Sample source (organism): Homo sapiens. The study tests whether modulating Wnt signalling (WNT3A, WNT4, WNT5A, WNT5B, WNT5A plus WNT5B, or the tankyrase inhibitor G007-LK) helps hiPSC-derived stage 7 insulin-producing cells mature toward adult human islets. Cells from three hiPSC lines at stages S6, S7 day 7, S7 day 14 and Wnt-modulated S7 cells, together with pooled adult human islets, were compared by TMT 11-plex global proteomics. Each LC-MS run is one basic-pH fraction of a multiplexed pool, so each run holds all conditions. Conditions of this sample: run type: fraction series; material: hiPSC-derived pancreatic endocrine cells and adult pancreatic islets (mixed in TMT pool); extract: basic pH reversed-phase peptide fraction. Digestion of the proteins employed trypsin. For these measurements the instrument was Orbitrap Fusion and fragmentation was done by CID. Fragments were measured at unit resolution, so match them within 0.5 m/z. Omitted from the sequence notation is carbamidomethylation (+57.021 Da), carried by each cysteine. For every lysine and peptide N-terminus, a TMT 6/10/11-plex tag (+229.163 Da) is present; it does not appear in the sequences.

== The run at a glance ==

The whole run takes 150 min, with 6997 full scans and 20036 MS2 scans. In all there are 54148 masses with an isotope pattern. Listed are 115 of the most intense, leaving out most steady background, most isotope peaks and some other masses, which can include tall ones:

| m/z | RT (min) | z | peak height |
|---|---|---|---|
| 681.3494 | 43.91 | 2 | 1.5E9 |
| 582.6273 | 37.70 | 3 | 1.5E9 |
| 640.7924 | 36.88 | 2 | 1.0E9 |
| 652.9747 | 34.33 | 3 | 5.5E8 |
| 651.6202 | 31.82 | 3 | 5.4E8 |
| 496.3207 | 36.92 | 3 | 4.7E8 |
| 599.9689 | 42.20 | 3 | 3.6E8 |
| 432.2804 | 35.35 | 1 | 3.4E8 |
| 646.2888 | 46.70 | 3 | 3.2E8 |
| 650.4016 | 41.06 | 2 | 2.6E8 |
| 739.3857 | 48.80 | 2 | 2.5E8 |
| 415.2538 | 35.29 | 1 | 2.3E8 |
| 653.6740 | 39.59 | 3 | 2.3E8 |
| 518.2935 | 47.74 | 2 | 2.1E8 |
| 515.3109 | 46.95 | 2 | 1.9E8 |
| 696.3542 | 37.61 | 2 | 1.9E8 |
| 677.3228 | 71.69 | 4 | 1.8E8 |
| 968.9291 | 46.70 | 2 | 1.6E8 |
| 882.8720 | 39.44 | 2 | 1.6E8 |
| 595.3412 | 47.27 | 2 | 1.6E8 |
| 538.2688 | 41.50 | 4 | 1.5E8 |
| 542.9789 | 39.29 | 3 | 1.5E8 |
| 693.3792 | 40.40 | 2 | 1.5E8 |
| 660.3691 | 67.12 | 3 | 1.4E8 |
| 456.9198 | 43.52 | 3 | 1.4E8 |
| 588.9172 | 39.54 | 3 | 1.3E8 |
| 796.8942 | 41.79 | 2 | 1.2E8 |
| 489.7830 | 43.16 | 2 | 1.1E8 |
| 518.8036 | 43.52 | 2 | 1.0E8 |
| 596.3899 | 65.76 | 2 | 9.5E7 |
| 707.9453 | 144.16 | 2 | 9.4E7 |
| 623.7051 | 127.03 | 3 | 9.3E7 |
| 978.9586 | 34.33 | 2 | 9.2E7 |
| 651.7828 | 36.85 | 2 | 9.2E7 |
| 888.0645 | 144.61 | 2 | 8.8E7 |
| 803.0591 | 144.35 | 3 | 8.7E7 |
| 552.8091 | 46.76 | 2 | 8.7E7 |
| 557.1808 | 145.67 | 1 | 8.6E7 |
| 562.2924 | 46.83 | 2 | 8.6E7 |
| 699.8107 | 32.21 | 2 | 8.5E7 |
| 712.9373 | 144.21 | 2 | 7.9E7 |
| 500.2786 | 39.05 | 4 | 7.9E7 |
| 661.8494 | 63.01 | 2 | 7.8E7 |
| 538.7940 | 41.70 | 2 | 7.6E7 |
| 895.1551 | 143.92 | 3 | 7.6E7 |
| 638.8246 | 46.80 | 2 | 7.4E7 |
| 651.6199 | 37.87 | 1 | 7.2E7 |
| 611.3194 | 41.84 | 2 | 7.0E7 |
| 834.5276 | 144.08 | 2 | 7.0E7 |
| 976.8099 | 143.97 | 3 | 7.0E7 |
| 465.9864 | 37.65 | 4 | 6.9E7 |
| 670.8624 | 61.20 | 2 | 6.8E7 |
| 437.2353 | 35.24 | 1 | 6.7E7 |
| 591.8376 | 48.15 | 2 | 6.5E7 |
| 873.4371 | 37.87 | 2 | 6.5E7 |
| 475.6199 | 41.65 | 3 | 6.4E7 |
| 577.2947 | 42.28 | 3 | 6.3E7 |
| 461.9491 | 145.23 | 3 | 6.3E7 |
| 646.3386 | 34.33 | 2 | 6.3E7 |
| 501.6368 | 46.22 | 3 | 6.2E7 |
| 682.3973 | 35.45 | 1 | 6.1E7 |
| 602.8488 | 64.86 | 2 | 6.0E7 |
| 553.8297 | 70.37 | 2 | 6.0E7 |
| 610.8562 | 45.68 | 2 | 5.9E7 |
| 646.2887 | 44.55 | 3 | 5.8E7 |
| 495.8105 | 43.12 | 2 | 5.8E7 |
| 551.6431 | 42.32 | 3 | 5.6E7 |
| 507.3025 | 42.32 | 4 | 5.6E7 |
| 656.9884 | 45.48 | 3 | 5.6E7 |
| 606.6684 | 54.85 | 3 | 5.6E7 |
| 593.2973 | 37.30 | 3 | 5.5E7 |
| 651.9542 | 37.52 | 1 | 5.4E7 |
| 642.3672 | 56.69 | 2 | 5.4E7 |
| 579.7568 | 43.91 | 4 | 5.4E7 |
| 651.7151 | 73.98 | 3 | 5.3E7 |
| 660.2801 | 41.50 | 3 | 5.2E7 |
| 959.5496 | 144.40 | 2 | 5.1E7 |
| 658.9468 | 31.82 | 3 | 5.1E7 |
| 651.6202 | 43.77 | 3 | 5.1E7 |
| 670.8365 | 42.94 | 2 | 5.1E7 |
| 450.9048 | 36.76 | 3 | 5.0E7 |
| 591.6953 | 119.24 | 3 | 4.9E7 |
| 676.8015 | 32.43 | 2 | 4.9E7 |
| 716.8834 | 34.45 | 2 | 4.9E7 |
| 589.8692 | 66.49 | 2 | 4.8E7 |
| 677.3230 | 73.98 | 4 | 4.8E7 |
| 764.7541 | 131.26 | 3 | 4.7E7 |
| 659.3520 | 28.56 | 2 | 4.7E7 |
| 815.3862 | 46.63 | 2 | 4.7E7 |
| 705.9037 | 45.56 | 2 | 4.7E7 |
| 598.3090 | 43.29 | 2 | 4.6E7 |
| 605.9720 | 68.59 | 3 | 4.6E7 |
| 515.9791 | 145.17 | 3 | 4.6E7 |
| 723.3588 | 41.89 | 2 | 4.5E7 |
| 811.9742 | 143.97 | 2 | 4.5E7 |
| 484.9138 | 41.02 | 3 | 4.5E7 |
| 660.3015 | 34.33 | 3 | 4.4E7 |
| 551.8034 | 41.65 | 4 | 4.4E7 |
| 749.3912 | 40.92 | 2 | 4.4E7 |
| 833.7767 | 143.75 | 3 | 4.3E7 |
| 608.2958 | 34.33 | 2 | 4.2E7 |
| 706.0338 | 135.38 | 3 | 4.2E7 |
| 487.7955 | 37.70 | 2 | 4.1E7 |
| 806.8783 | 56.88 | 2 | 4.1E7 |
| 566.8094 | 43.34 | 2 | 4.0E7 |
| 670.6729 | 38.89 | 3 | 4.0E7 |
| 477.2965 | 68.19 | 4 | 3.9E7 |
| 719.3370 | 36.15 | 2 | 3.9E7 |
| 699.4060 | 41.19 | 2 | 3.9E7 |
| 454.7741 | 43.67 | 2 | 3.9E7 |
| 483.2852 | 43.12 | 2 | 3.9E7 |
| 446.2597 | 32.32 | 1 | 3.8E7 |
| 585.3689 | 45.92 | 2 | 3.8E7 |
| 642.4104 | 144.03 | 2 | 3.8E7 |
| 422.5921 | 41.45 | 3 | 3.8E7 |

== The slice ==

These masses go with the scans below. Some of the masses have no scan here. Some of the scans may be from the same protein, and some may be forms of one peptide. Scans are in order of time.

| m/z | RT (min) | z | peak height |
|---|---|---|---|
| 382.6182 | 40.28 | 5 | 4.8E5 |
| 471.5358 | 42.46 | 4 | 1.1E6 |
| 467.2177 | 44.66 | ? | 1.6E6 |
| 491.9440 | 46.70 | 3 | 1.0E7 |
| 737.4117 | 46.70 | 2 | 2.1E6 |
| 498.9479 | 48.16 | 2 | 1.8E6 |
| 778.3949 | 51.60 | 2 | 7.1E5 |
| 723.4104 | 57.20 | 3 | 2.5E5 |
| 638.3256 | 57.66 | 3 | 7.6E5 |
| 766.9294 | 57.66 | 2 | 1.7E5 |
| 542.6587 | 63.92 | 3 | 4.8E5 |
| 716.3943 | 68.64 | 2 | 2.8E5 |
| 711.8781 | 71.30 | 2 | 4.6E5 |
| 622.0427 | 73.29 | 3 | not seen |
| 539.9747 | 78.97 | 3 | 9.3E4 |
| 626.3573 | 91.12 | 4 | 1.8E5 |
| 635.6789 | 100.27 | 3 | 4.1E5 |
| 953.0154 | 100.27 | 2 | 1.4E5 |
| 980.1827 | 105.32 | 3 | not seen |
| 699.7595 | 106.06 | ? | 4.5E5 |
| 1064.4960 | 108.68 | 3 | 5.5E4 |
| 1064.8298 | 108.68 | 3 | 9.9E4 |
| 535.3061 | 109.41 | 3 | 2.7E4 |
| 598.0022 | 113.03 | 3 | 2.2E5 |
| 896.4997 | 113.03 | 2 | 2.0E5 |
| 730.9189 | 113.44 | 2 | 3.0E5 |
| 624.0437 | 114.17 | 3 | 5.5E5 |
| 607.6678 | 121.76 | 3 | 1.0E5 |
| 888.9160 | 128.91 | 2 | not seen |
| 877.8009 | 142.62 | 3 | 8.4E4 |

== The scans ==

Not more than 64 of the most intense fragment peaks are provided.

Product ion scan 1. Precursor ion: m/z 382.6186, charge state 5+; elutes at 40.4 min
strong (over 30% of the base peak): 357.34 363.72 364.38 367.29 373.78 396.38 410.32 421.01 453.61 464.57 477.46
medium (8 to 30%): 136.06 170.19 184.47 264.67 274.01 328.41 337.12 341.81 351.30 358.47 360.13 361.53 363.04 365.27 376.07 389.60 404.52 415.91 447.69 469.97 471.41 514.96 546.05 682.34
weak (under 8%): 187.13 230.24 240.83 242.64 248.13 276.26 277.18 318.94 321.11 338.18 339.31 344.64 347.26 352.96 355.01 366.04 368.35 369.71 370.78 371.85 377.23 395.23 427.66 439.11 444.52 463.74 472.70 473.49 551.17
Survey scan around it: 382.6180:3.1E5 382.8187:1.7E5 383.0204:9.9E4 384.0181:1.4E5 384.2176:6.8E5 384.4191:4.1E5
Best candidate: HIAMHYSNPRPK
Reliability: 0.99
Source protein: RNA-binding protein 5 (RBM5, P52756)
Annotation:
| m/z | ion |
|---|---|
| 376.07 | y1+ |
| 363.72 | y4++ |
| 421.01 | y5++ |
| 464.57 | y6++ |
| 546.05 | y7++ |
| 364.38 | y7+++ |
| 453.61 | y9+++ |
| 477.46 | y10+++ |
| 367.29 | b1+ |
| 682.34 | b4+ |
| 341.81 | b4++ |
| 328.41 | b6+++ |
| 357.34 | b7+++ |
| 410.32 | b5++ or y8+++ |
| 136.06 | immonium Y |
| 368.35 | b1+ M+1 |
| 377.23 | y1+ M+1 |

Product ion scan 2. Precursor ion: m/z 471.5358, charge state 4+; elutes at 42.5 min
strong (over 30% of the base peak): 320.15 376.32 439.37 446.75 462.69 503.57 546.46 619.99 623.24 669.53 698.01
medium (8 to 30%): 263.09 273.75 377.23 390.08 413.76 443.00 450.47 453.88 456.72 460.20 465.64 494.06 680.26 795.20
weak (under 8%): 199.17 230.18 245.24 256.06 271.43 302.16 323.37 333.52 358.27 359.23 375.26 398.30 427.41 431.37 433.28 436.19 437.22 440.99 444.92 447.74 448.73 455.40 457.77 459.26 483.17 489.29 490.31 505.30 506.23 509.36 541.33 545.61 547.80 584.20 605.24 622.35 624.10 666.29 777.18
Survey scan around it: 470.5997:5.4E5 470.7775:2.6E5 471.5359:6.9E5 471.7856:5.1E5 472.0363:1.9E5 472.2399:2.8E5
Best candidate: RREPVGQDAVGLK
Reliability: 0.80
Source protein: Neurogenic locus notch homolog protein 2 (NOTCH2, Q04721), if the peptide is right
Annotation:
| m/z | ion |
|---|---|
| 376.32 | y1+ |
| 489.29 | y2+ |
| 546.46 | y3+ |
| 273.75 | y3++ |
| 462.69 | b6++ |
| 390.08 | b8+++ |
| 619.99 | b9++ |
| 413.76 | b9+++ |
| 669.53 | b10++ |
| 446.75 | b10+++ |
| 698.01 | b11++ |
| 465.64 | b11+++ |
| 503.57 | b12+++ |
| 453.88 | b6-H2O++ |
| 377.23 | y1+ M+1 |
| 490.31 | y2+ M+1 |

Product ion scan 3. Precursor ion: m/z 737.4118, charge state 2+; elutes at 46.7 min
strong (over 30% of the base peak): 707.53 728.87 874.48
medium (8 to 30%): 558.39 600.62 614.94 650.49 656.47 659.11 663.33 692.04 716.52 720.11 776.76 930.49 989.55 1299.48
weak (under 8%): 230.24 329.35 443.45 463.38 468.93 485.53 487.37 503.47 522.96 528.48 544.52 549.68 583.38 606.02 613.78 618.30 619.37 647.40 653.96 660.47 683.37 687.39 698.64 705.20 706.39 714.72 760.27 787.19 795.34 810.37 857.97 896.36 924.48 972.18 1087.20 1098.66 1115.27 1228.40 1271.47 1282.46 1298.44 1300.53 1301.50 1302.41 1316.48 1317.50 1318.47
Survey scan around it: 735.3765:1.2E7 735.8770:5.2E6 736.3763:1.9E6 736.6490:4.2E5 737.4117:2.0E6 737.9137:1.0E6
Best candidate: VRDNICGALAR
Reliability: 0.99
Source protein: Importin-4 (IPO4, Q8TEX9)
Annotation:
| m/z | ion |
|---|---|
| 487.37 | y5+ |
| 647.40 | y6+ |
| 874.48 | y8+ |
| 989.55 | y9+ |
| 329.35 | b1+ |
| 485.53 | b2+ |
| 600.62 | b3+ |
| 558.39 | b8++ |
| 614.94 | b9++ |
| 1299.48 | b10+ |
| 650.49 | b10++ |
| 583.38 | b3-NH3+ |
| 1098.66 | b8-NH3+ |
| 728.87 | p-H2O++ |
| 1300.53 | b10+ M+1 |

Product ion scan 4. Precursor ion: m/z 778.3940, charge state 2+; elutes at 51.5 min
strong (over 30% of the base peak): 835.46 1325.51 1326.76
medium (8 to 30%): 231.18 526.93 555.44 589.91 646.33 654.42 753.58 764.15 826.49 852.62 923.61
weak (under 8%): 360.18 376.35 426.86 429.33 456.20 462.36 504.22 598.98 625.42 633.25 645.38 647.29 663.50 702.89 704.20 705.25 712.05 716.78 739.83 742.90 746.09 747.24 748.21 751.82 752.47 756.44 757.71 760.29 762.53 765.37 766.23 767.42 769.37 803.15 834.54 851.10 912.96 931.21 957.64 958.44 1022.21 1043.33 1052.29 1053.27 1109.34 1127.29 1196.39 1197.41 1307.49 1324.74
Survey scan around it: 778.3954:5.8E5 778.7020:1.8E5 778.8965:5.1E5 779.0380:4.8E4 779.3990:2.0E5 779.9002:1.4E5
Best candidate: AQPVQVAEGSEPD
Reliability: 0.99
Source protein: Gelsolin (GSN, P06396)
Annotation:
| m/z | ion |
|---|---|
| 231.18 | y2+ |
| 504.22 | y5+ |
| 633.25 | y6+ |
| 704.20 | y7+ |
| 429.33 | b2+ |
| 625.42 | b4+ |
| 753.58 | b5+ |
| 852.62 | b6+ |
| 923.61 | b7+ |
| 1325.51 | b11+ |
| 835.46 | b6-NH3+ |
| 705.25 | y7+ M+1 |

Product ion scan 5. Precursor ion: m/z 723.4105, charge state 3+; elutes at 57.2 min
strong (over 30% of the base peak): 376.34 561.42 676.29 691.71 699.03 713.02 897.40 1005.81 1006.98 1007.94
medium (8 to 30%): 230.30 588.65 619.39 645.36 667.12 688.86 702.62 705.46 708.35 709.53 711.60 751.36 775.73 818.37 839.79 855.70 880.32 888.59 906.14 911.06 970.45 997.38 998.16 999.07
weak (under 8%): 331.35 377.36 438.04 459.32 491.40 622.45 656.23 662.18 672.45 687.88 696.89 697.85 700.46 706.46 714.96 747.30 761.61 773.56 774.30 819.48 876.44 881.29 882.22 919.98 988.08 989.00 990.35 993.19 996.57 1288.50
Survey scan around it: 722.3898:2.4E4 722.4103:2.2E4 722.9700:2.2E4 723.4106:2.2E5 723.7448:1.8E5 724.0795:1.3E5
Best candidate: TQYEELKAQQDK
Reliability: 0.99
Source protein: Nucleoprotein TPR (TPR, P12270)
Annotation:
| m/z | ion |
|---|---|
| 376.34 | y1+ |
| 491.40 | y2+ |
| 619.39 | y3+ |
| 747.30 | y4+ |
| 818.37 | y5+ |
| 588.65 | y6++ |
| 645.36 | y7++ |
| 709.53 | y8++ |
| 855.70 | y10++ |
| 331.35 | b1+ |
| 459.32 | b2+ |
| 230.30 | b2++ |
| 622.45 | b3+ |
| 751.36 | b4+ |
| 880.32 | b5+ |
| 676.29 | b7++ |
| 711.60 | b8++ |
| 775.73 | b9++ |
| 839.79 | b10++ |
| 897.40 | b11++ |
| 700.46 | y8-H2O++ |
| 702.62 | b8-H2O++ |
| 377.36 | y1+ M+1 |
| 819.48 | y5+ M+1 |
| 881.29 | b5+ M+1 |

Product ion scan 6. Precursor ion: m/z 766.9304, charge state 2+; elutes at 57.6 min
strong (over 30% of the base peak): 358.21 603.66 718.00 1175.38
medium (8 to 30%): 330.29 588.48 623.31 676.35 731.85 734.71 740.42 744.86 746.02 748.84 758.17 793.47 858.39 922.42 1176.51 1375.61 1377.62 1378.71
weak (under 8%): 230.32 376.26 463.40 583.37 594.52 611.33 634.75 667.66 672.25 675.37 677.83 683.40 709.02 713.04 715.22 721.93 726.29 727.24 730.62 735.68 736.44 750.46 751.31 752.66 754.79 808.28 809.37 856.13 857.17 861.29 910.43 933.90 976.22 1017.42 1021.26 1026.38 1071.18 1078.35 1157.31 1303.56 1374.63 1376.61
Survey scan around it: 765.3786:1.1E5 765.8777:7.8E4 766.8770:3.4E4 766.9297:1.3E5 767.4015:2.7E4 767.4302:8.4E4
Best candidate: QPGVEGLCSK
Reliability: 0.99
Source protein: Zinc finger FYVE domain-containing protein 16 (ZFYVE16, Q7Z3T8)
Annotation:
| m/z | ion |
|---|---|
| 376.26 | y1+ |
| 463.40 | y2+ |
| 623.31 | y3+ |
| 736.44 | y4+ |
| 793.47 | y5+ |
| 922.42 | y6+ |
| 1175.38 | y9+ |
| 588.48 | y9++ |
| 358.21 | b1+ |
| 611.33 | b4+ |
| 740.42 | b5+ |
| 910.43 | b7+ |
| 330.29 | a1+ |
| 583.37 | a4+ |
| 758.17 | p-H2O++ |
| 1176.51 | y9+ M+1 |

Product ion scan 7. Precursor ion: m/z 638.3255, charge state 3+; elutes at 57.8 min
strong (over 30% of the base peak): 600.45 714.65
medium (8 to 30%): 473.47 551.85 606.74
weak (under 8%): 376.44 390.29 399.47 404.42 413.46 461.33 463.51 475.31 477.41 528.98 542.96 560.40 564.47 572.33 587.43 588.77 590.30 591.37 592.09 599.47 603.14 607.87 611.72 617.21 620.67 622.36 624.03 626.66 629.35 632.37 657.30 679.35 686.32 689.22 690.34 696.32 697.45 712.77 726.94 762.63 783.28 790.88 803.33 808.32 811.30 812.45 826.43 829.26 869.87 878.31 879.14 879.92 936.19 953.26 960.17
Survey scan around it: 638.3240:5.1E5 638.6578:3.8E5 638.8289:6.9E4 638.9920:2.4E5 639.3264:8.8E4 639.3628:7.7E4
Best candidate: RFYEQMN[+0.9840]GPVAGASR
Reliability: 0.99
Source protein: Elongation factor 1-delta (EEF1D, P29692)
Annotation:
| m/z | ion |
|---|---|
| 461.33 | y5+ |
| 657.30 | y7+ |
| 714.65 | y8+ |
| 829.26 | y9+ |
| 413.46 | b4++ |
| 477.41 | b5++ |
| 542.96 | b6++ |
| 600.45 | b7++ |
| 726.94 | b10++ |
| 869.87 | b14++ |

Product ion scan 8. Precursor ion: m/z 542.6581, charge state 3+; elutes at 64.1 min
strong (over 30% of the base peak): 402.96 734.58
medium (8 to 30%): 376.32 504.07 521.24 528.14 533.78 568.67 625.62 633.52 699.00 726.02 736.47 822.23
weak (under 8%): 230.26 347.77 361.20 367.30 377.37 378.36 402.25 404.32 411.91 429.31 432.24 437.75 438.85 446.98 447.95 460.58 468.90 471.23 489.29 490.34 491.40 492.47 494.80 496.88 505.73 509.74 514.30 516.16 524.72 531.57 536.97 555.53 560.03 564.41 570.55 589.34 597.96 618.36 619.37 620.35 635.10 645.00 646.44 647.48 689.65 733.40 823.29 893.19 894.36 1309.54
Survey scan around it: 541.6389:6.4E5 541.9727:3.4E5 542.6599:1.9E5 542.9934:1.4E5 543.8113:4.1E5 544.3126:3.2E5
Best candidate: REGIHANEIK selected as M+1
Reliability: 0.90
Could also be: MAQFDAKK (confidence 0.05)
Source protein: Serine/threonine-protein kinase MRCK alpha (CDC42BPA, Q5VT25)
Annotation, taking the likeliest candidate:
| m/z | ion |
|---|---|
| 376.32 | y1+ |
| 489.29 | y2+ |
| 618.36 | y3+ |
| 402.25 | y5++ |
| 822.23 | b5+ |
| 411.91 | b5++ |
| 504.07 | b7++ |
| 568.67 | b8++ |
| 625.62 | b9++ |
| 823.29 | b5+ M+1 |

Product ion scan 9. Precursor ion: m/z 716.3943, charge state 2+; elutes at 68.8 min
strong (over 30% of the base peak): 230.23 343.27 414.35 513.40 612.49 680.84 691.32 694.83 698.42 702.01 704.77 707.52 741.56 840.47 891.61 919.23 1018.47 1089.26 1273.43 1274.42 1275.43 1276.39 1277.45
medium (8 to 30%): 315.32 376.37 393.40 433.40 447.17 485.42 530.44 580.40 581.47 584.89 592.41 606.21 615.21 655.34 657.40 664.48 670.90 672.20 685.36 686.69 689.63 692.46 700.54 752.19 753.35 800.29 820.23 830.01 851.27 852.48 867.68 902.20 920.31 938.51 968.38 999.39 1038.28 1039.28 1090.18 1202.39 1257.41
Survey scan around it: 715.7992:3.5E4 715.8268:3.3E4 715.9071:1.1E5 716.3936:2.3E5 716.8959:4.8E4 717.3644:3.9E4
Best candidate: LAVVEVQCER
Reliability: 0.99
Source protein: Probable E3 ubiquitin-protein ligase HECTD4 (HECTD4, Q9Y4D8)
Annotation:
| m/z | ion |
|---|---|
| 592.41 | y4+ |
| 691.32 | y5+ |
| 820.23 | y6+ |
| 919.23 | y7+ |
| 1018.47 | y8+ |
| 1089.26 | y9+ |
| 343.27 | b1+ |
| 414.35 | b2+ |
| 513.40 | b3+ |
| 612.49 | b4+ |
| 741.56 | b5+ |
| 840.47 | b6+ |
| 447.17 | y3-NH3+ |
| 315.32 | a1+ |
| 485.42 | a3+ |
| 707.52 | p-H2O++ |
| 692.46 | y5+ M+1 |
| 920.31 | y7+ M+1 |
| 1090.18 | y9+ M+1 |

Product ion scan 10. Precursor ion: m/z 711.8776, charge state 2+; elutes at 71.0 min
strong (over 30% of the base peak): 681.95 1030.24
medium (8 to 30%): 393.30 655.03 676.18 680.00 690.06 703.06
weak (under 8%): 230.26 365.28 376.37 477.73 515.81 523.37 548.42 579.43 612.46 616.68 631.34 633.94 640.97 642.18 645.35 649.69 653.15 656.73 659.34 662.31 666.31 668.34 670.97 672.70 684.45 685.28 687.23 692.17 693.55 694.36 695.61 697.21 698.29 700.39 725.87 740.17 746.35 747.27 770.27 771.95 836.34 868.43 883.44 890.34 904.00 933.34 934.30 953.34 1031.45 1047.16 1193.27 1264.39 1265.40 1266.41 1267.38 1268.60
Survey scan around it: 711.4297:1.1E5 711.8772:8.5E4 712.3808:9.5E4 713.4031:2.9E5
Best candidate: YPYSCFK
Reliability: 0.99
Source protein: Transcription initiation factor TFIID subunit 2 (TAF2, Q6P1X5)
Annotation:
| m/z | ion |
|---|---|
| 376.37 | y1+ |
| 523.37 | y2+ |
| 770.27 | y4+ |
| 933.34 | y5+ |
| 1030.24 | y6+ |
| 515.81 | y6++ |
| 393.30 | b1+ |
| 365.28 | a1+ |
| 703.06 | p-H2O++ |
| 934.30 | y5+ M+1 |

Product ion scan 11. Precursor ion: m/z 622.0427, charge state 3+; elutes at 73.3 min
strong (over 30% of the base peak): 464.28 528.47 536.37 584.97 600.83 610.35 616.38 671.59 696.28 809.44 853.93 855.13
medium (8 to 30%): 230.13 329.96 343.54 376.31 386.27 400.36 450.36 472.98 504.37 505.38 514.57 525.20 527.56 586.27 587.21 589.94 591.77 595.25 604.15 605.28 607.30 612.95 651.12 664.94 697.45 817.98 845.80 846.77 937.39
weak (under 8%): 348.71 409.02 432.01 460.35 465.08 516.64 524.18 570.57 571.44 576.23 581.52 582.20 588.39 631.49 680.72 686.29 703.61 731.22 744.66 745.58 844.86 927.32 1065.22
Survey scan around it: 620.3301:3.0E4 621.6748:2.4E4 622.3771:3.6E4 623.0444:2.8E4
Best candidate: KVLQQLCCK
Reliability: 0.99
Source protein: Isoform PC6A of Proprotein convertase subtilisin/kexin type 5 (PCSK5, Q92824-2)
Annotation:
| m/z | ion |
|---|---|
| 376.31 | y1+ |
| 536.37 | y2+ |
| 696.28 | y3+ |
| 348.71 | y3++ |
| 809.44 | y4+ |
| 937.39 | y5+ |
| 589.94 | y7++ |
| 400.36 | b3++ |
| 464.28 | b4++ |
| 528.47 | b5++ |
| 584.97 | b6++ |
| 664.94 | b7++ |
| 616.38 | p-H2O+++ |
| 697.45 | y3+ M+1 |

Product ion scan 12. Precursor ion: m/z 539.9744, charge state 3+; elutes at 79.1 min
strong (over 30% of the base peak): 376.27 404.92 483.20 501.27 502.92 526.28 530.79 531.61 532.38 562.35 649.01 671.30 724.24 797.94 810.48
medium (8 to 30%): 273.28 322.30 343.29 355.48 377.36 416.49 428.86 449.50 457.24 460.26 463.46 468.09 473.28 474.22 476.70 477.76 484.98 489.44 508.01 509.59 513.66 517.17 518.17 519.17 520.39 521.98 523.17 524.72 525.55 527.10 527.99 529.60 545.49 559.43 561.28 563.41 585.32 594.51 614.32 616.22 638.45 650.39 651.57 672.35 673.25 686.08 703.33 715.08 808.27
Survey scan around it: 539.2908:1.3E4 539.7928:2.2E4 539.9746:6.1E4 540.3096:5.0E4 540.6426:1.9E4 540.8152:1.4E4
Best candidate: LPPLCHGLPTQR
Reliability: 0.98
Source protein: Thioredoxin-related transmembrane protein 2 (TMX2, Q9Y320)
Annotation:
| m/z | ion |
|---|---|
| 501.27 | y4+ |
| 614.32 | y5+ |
| 671.30 | y6+ |
| 808.27 | y7+ |
| 404.92 | y7++ |
| 484.98 | y8++ |
| 638.45 | y11++ |
| 343.29 | b1+ |
| 650.39 | b4+ |
| 810.48 | b5+ |
| 474.22 | b6++ |
| 502.92 | b7++ |
| 559.43 | b8++ |
| 651.57 | b4+ M+1 |
| 672.35 | y6+ M+1 |

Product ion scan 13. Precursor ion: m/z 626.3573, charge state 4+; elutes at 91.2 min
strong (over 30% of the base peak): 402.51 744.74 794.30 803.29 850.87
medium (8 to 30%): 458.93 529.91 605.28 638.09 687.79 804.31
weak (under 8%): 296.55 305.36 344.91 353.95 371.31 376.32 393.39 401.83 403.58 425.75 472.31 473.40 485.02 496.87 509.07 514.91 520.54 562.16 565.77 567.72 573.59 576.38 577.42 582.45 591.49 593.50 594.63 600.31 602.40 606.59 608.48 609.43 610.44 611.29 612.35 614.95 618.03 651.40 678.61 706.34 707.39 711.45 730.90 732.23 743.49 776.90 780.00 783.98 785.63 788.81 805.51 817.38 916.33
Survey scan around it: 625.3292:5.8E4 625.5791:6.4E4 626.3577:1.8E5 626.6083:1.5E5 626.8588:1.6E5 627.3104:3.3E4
Best candidate: KSNLDEEVNVIPPHTPVR
Reliability: 0.99
Source protein: Retinoblastoma-associated protein (RB1, P06400)
Annotation:
| m/z | ion |
|---|---|
| 472.31 | y4+ |
| 609.43 | y5+ |
| 706.34 | y6+ |
| 803.29 | y7+ |
| 402.51 | y7++ |
| 458.93 | y8++ |
| 614.95 | y11++ |
| 638.09 | b7++ |
| 687.79 | b8++ |
| 744.74 | b9++ |
| 794.30 | b10++ |
| 850.87 | b11++ |
| 707.39 | y6+ M+1 |
| 804.31 | y7+ M+1 |

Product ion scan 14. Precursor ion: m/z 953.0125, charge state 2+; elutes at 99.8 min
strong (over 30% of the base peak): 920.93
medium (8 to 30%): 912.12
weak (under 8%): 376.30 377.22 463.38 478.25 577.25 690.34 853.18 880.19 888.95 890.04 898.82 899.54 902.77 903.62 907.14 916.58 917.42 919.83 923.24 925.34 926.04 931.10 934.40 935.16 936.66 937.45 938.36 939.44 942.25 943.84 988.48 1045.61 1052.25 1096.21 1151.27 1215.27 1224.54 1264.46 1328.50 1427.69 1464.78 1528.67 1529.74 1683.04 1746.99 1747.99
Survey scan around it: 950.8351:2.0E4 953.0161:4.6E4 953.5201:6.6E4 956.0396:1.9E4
Best candidate: FTVIYNEQM[+15.9949]ASK
Reliability: 0.99
Source protein: Thiol S-methyltransferase TMT1A (TMT1A, Q9H8H3)
Annotation:
| m/z | ion |
|---|---|
| 1215.27 | y8+ |
| 577.25 | b3+ |
| 690.34 | b4+ |
| 853.18 | b5+ |
| 943.84 | p-H2O++ |

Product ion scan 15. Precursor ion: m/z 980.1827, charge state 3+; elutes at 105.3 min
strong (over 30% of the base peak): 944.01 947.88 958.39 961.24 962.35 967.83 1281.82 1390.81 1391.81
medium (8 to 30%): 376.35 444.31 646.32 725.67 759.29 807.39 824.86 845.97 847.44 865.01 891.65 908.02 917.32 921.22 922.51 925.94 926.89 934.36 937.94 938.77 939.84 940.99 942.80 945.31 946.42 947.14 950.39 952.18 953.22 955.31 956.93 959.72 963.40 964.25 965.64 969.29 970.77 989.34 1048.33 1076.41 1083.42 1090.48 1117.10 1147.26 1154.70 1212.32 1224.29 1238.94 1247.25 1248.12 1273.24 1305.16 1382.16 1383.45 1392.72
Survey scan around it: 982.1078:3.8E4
Best candidate: VDTTLSDSYNYSGTENLKDK selected as M+1
Reliability: 0.75
Could also be: VDTTLSDSYNYSGTEN[+0.9840]LKDK (confidence 0.20)
Source protein: Zinc finger FYVE domain-containing protein 16 (ZFYVE16, Q7Z3T8)
Annotation, taking the likeliest candidate:
| m/z | ion |
|---|---|
| 945.31 | y12++ |
| 1305.16 | y19++ |
| 646.32 | b4+ |
| 759.29 | b5+ |
| 1048.33 | b8+ |
| 1224.29 | b18++ |
| 1281.82 | b19++ |
| 961.24 | b7+ or y4+ |
| 989.34 | y13++ or b16++ |

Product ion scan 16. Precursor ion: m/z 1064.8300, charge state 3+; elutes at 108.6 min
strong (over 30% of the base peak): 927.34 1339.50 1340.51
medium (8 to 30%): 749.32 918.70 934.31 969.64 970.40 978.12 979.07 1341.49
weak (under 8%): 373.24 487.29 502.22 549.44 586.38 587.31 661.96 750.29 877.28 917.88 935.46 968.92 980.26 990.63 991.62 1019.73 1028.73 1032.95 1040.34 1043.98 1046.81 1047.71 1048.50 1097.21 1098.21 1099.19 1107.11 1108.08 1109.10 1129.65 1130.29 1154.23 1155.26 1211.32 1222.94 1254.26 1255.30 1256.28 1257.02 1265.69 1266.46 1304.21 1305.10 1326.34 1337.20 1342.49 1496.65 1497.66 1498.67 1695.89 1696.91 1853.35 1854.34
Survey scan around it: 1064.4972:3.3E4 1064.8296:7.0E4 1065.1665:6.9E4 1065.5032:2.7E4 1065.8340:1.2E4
Best candidate: SVAVYGQYGGQPCVGNAFETQSCEPTR selected as M+1
Reliability: 0.55
Could also be: SVAVYGQYGGQPCVGN[+0.9840]AFETQSCEPTR (confidence 0.25)
Source protein: Complement component C7 (C7, P10643), if the peptide is right
Annotation, taking the likeliest candidate:
| m/z | ion |
|---|---|
| 373.24 | y3+ |
| 502.22 | y4+ |
| 877.28 | y7+ |
| 978.12 | y8+ |
| 1254.26 | y10+ |
| 1496.65 | y13+ |
| 927.34 | y16++ |
| 1129.65 | y20++ |
| 487.29 | b3+ |
| 586.38 | b4+ |
| 934.31 | b7+ |
| 1211.32 | b10+ |
| 1339.50 | b11+ |
| 969.64 | b17++ |
| 1265.69 | b22++ |
| 918.70 | y16-NH3++ |
| 749.32 | b5+ or y6+ |
| 587.31 | b4+ M+1 |
| 1497.66 | y13+ M+1 |

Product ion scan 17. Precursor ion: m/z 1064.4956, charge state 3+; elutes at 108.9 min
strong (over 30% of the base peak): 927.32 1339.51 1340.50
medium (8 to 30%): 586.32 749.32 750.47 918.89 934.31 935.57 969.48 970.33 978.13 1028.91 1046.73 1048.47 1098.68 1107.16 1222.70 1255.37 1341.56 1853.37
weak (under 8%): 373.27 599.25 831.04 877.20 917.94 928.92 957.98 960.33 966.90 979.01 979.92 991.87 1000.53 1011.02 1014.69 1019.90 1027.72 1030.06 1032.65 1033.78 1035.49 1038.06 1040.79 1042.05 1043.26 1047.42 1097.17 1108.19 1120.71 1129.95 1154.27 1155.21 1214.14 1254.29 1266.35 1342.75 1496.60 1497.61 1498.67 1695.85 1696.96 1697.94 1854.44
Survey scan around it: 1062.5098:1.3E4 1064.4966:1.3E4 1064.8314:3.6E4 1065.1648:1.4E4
Best candidate: SVAVYGQYGGQPCVGNAFETQSCEPTR
Reliability: 0.90
Source protein: Complement component C7 (C7, P10643)
Annotation:
| m/z | ion |
|---|---|
| 877.20 | y7+ |
| 978.13 | y8+ |
| 1107.16 | y9+ |
| 1254.29 | y10+ |
| 1496.60 | y13+ |
| 927.32 | y16++ |
| 586.32 | b4+ |
| 934.31 | b7+ |
| 1154.27 | b9+ |
| 1339.51 | b11+ |
| 1695.85 | b14+ |
| 969.48 | b17++ |
| 1033.78 | b18-H2O++ |
| 1098.68 | b19-H2O++ |
| 749.32 | b5+ or y6+ |
| 979.01 | y8+ M+1 |
| 1696.96 | b14+ M+1 |

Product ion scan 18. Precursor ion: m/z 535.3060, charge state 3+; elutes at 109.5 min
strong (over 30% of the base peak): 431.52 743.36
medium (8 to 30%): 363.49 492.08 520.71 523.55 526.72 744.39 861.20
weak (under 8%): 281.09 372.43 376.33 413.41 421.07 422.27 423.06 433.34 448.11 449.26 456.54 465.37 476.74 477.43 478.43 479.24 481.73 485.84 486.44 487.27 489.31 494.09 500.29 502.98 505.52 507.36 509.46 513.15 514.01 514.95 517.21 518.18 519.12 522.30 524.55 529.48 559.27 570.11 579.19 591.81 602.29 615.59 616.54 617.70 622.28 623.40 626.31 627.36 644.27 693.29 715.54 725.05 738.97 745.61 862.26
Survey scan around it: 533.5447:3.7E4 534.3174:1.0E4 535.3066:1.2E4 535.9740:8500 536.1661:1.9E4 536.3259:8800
Best candidate: LLSTVPAASSCLR
Reliability: 0.99
Source protein: Probable E3 ubiquitin-protein ligase HECTD4 (HECTD4, Q9Y4D8)
Annotation:
| m/z | ion |
|---|---|
| 448.11 | y3+ |
| 693.29 | y6+ |
| 861.20 | y8+ |
| 431.52 | y8++ |
| 644.27 | b4+ |
| 743.36 | b5+ |
| 492.08 | b8++ |
| 526.72 | b9-H2O++ or b9-NH3++ |
| 744.39 | b5+ M+1 |
| 862.26 | y8+ M+1 |

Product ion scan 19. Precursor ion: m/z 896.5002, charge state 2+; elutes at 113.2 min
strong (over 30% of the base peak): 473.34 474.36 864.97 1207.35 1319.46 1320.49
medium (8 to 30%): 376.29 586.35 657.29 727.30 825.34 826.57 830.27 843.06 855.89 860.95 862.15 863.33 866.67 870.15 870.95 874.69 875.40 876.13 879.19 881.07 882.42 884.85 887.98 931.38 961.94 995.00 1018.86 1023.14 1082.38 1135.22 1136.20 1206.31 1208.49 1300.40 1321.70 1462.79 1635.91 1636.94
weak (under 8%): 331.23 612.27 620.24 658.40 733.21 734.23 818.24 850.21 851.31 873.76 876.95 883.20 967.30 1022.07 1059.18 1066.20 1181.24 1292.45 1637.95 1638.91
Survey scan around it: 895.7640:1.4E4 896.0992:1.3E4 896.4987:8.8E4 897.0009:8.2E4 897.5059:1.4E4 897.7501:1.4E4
Best candidate: ESSSLECIAIPK
Reliability: 0.99
Source protein: E3 SUMO-protein ligase ZNF451 (ZNF451, Q9Y4E5)
Annotation:
| m/z | ion |
|---|---|
| 376.29 | y1+ |
| 473.34 | y2+ |
| 586.35 | y3+ |
| 657.29 | y4+ |
| 620.24 | b4+ |
| 733.21 | b5+ |
| 862.15 | b6+ |
| 1022.07 | b7+ |
| 1135.22 | b8+ |
| 1206.31 | b9+ |
| 1319.46 | b10+ |
| 331.23 | a1+ |
| 474.36 | y2+ M+1 |

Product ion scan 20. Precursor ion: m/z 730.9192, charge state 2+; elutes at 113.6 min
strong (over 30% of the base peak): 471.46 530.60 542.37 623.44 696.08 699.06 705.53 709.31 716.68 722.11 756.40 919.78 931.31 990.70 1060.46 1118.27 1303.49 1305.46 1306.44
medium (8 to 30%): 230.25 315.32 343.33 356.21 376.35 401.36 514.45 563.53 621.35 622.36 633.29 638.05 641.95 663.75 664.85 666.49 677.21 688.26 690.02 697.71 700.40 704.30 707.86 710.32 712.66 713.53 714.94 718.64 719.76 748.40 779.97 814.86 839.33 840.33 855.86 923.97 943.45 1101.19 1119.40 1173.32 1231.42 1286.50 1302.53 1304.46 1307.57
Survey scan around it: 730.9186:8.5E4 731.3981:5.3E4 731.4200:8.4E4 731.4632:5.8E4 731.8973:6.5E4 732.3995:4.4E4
Best candidate: LQAYPEELIR
Reliability: 0.99
Source protein: Cullin-9 (CUL9, Q8IWT3)
Annotation:
| m/z | ion |
|---|---|
| 401.36 | y3+ |
| 530.60 | y4+ |
| 756.40 | y6+ |
| 919.78 | y7+ |
| 990.70 | y8+ |
| 343.33 | b1+ |
| 471.46 | b2+ |
| 542.37 | b3+ |
| 705.53 | b4+ |
| 931.31 | b6+ |
| 1060.46 | b7+ |
| 688.26 | b4-NH3+ |
| 315.32 | a1+ |
| 514.45 | a3+ |
| 722.11 | p-H2O++ |

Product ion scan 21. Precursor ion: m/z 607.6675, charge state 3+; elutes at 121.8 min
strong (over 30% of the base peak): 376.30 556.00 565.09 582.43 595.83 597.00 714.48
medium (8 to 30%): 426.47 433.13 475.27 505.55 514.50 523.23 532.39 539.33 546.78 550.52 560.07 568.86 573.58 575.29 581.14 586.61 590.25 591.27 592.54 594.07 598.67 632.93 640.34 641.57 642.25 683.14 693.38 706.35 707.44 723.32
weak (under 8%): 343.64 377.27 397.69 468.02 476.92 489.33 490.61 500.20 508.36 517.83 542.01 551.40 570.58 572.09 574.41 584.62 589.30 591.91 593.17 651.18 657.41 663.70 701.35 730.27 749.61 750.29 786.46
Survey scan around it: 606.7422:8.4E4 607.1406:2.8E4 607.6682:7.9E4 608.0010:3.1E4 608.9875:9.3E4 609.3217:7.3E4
Best candidate: no confident match

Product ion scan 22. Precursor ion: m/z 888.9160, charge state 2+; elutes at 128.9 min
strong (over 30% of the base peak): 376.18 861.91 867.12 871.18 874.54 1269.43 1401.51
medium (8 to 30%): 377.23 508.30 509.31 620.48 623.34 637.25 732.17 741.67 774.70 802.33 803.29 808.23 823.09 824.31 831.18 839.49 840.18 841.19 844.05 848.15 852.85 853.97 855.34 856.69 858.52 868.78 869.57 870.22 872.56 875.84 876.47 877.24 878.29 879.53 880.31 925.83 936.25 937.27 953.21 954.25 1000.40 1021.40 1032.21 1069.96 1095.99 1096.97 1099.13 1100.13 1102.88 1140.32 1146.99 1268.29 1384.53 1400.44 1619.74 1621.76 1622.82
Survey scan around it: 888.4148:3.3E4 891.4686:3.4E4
Best candidate: YDEWIYWDSN[+0.9840]R
Reliability: 0.40
Could also be: YDEWIYWDSNR selected as M+1 (confidence 0.20)
Source protein: Isoform 2 of PHD finger protein 20-like protein 1 (PHF20L1, A8MW92-2) (or a close relative), if the peptide is right
Annotation, taking the likeliest candidate:
| m/z | ion |
|---|---|
| 841.19 | y6+ |
| 954.25 | y7+ |
| 1140.32 | y8+ |
| 1269.43 | y9+ |
| 1384.53 | y10+ |
| 508.30 | b2+ |
| 637.25 | b3+ |
| 823.09 | b4+ |
| 936.25 | b5+ |
| 1400.44 | b8+ |
| 937.27 | y7-NH3+ |
| 509.31 | b2+ M+1 |

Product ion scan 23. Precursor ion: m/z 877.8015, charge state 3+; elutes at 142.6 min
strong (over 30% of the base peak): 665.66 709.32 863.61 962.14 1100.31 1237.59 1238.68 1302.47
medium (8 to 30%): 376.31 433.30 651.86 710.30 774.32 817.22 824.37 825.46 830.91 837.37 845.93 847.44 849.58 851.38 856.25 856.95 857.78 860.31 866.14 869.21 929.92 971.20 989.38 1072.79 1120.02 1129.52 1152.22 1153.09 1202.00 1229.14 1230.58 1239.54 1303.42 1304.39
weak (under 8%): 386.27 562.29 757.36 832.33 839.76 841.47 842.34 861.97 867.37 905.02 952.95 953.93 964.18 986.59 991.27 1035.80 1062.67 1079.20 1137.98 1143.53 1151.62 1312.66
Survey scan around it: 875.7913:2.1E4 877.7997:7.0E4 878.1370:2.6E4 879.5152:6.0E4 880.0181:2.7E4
Best candidate: VGNCNTPKPSFFDFEGK
Reliability: 0.99
Source protein: Acyl-CoA-binding domain-containing protein 6 (ACBD6, Q9BR61)
Annotation:
| m/z | ion |
|---|---|
| 376.31 | y1+ |
| 433.30 | y2+ |
| 562.29 | y3+ |
| 709.32 | y4+ |
| 824.37 | y5+ |
| 971.20 | y6+ |
| 1302.47 | y9+ |
| 651.86 | y9++ |
| 929.92 | y12++ |
| 986.59 | y13++ |
| 1152.22 | y16++ |
| 386.27 | b2+ |
| 774.32 | b5+ |
| 665.66 | b8++ |
| 962.14 | b13++ |
| 1035.80 | b14++ |
| 1100.31 | b15++ |
| 1312.66 | b8-NH3+ |
| 952.95 | b13-H2O++ |
| 847.44 | a6+ |
| 830.91 | b11++ or y10++ |
| 710.30 | y4+ M+1 |
| 1303.42 | y9+ M+1 |

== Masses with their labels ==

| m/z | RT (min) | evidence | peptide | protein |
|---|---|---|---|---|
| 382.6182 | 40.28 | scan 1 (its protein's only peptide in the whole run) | HIAMHYSNPRPK | RBM5 (rests on one peptide) |
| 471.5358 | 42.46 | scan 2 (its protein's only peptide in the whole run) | RREPVGQDAVGLK (uncertain) | NOTCH2, if the peptide is right (rests on one peptide) |
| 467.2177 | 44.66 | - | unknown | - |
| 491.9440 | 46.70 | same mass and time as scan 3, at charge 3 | VRDNICGALAR | IPO4 |
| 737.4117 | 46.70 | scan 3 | VRDNICGALAR | IPO4 |
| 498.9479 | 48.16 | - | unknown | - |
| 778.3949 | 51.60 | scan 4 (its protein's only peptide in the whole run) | AQPVQVAEGSEPD | GSN (rests on one peptide) |
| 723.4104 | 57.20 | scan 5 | TQYEELKAQQDK | TPR |
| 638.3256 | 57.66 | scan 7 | RFYEQMN[+0.9840]GPVAGASR | EEF1D |
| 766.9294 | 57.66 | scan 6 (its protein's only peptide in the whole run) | QPGVEGLCSK | ZFYVE16 (rests on one peptide) |
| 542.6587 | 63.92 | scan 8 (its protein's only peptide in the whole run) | REGIHANEIK selected as M+1 | CDC42BPA (rests on one peptide) |
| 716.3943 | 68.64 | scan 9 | LAVVEVQCER | HECTD4 |
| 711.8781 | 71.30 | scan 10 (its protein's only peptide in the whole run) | YPYSCFK | TAF2 (rests on one peptide) |
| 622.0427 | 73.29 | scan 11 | KVLQQLCCK | PCSK5 |
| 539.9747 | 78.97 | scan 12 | LPPLCHGLPTQR | TMX2 |
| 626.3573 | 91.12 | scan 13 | KSNLDEEVNVIPPHTPVR | RB1 |
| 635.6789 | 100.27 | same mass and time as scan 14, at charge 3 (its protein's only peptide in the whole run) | FTVIYNEQM[+15.9949]ASK | TMT1A (rests on one peptide) |
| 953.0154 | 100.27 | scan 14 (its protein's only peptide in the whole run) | FTVIYNEQM[+15.9949]ASK | TMT1A (rests on one peptide) |
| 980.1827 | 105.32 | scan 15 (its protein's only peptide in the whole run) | VDTTLSDSYNYSGTENLKDK selected as M+1 (uncertain) | ZFYVE16 (rests on one peptide) |
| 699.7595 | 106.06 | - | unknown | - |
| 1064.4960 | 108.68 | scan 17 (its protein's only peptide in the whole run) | SVAVYGQYGGQPCVGNAFETQSCEPTR | C7 (rests on one peptide) |
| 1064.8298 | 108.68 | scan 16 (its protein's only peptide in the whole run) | SVAVYGQYGGQPCVGNAFETQSCEPTR selected as M+1 (uncertain) | C7, if the peptide is right (rests on one peptide) |
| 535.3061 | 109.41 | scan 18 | LLSTVPAASSCLR | HECTD4 |
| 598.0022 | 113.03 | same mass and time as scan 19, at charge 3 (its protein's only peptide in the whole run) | ESSSLECIAIPK | ZNF451 (rests on one peptide) |
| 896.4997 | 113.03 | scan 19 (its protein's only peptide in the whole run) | ESSSLECIAIPK | ZNF451 (rests on one peptide) |
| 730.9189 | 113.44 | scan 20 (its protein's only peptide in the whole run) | LQAYPEELIR | CUL9 (rests on one peptide) |
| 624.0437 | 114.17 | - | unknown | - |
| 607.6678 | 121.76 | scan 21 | unknown | - |
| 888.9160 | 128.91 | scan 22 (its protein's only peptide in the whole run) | YDEWIYWDSN[+0.9840]R (only a guess) | PHF20L1 (or a close relative), if the peptide is right (rests on one peptide) |
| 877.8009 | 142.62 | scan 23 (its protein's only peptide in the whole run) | VGNCNTPKPSFFDFEGK | ACBD6 (rests on one peptide) |

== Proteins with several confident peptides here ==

- Scans 6 and 15: 2 peptides of Zinc finger FYVE domain-containing protein 16 (ZFYVE16, Q7Z3T8). These scans cover residues 211-230 and 856-865 of its 1539 residues.
- Scans 9 and 18: 2 peptides of Probable E3 ubiquitin-protein ligase HECTD4 (HECTD4, Q9Y4D8). These scans cover residues 436-448 and 1905-1914 of its 3996 residues.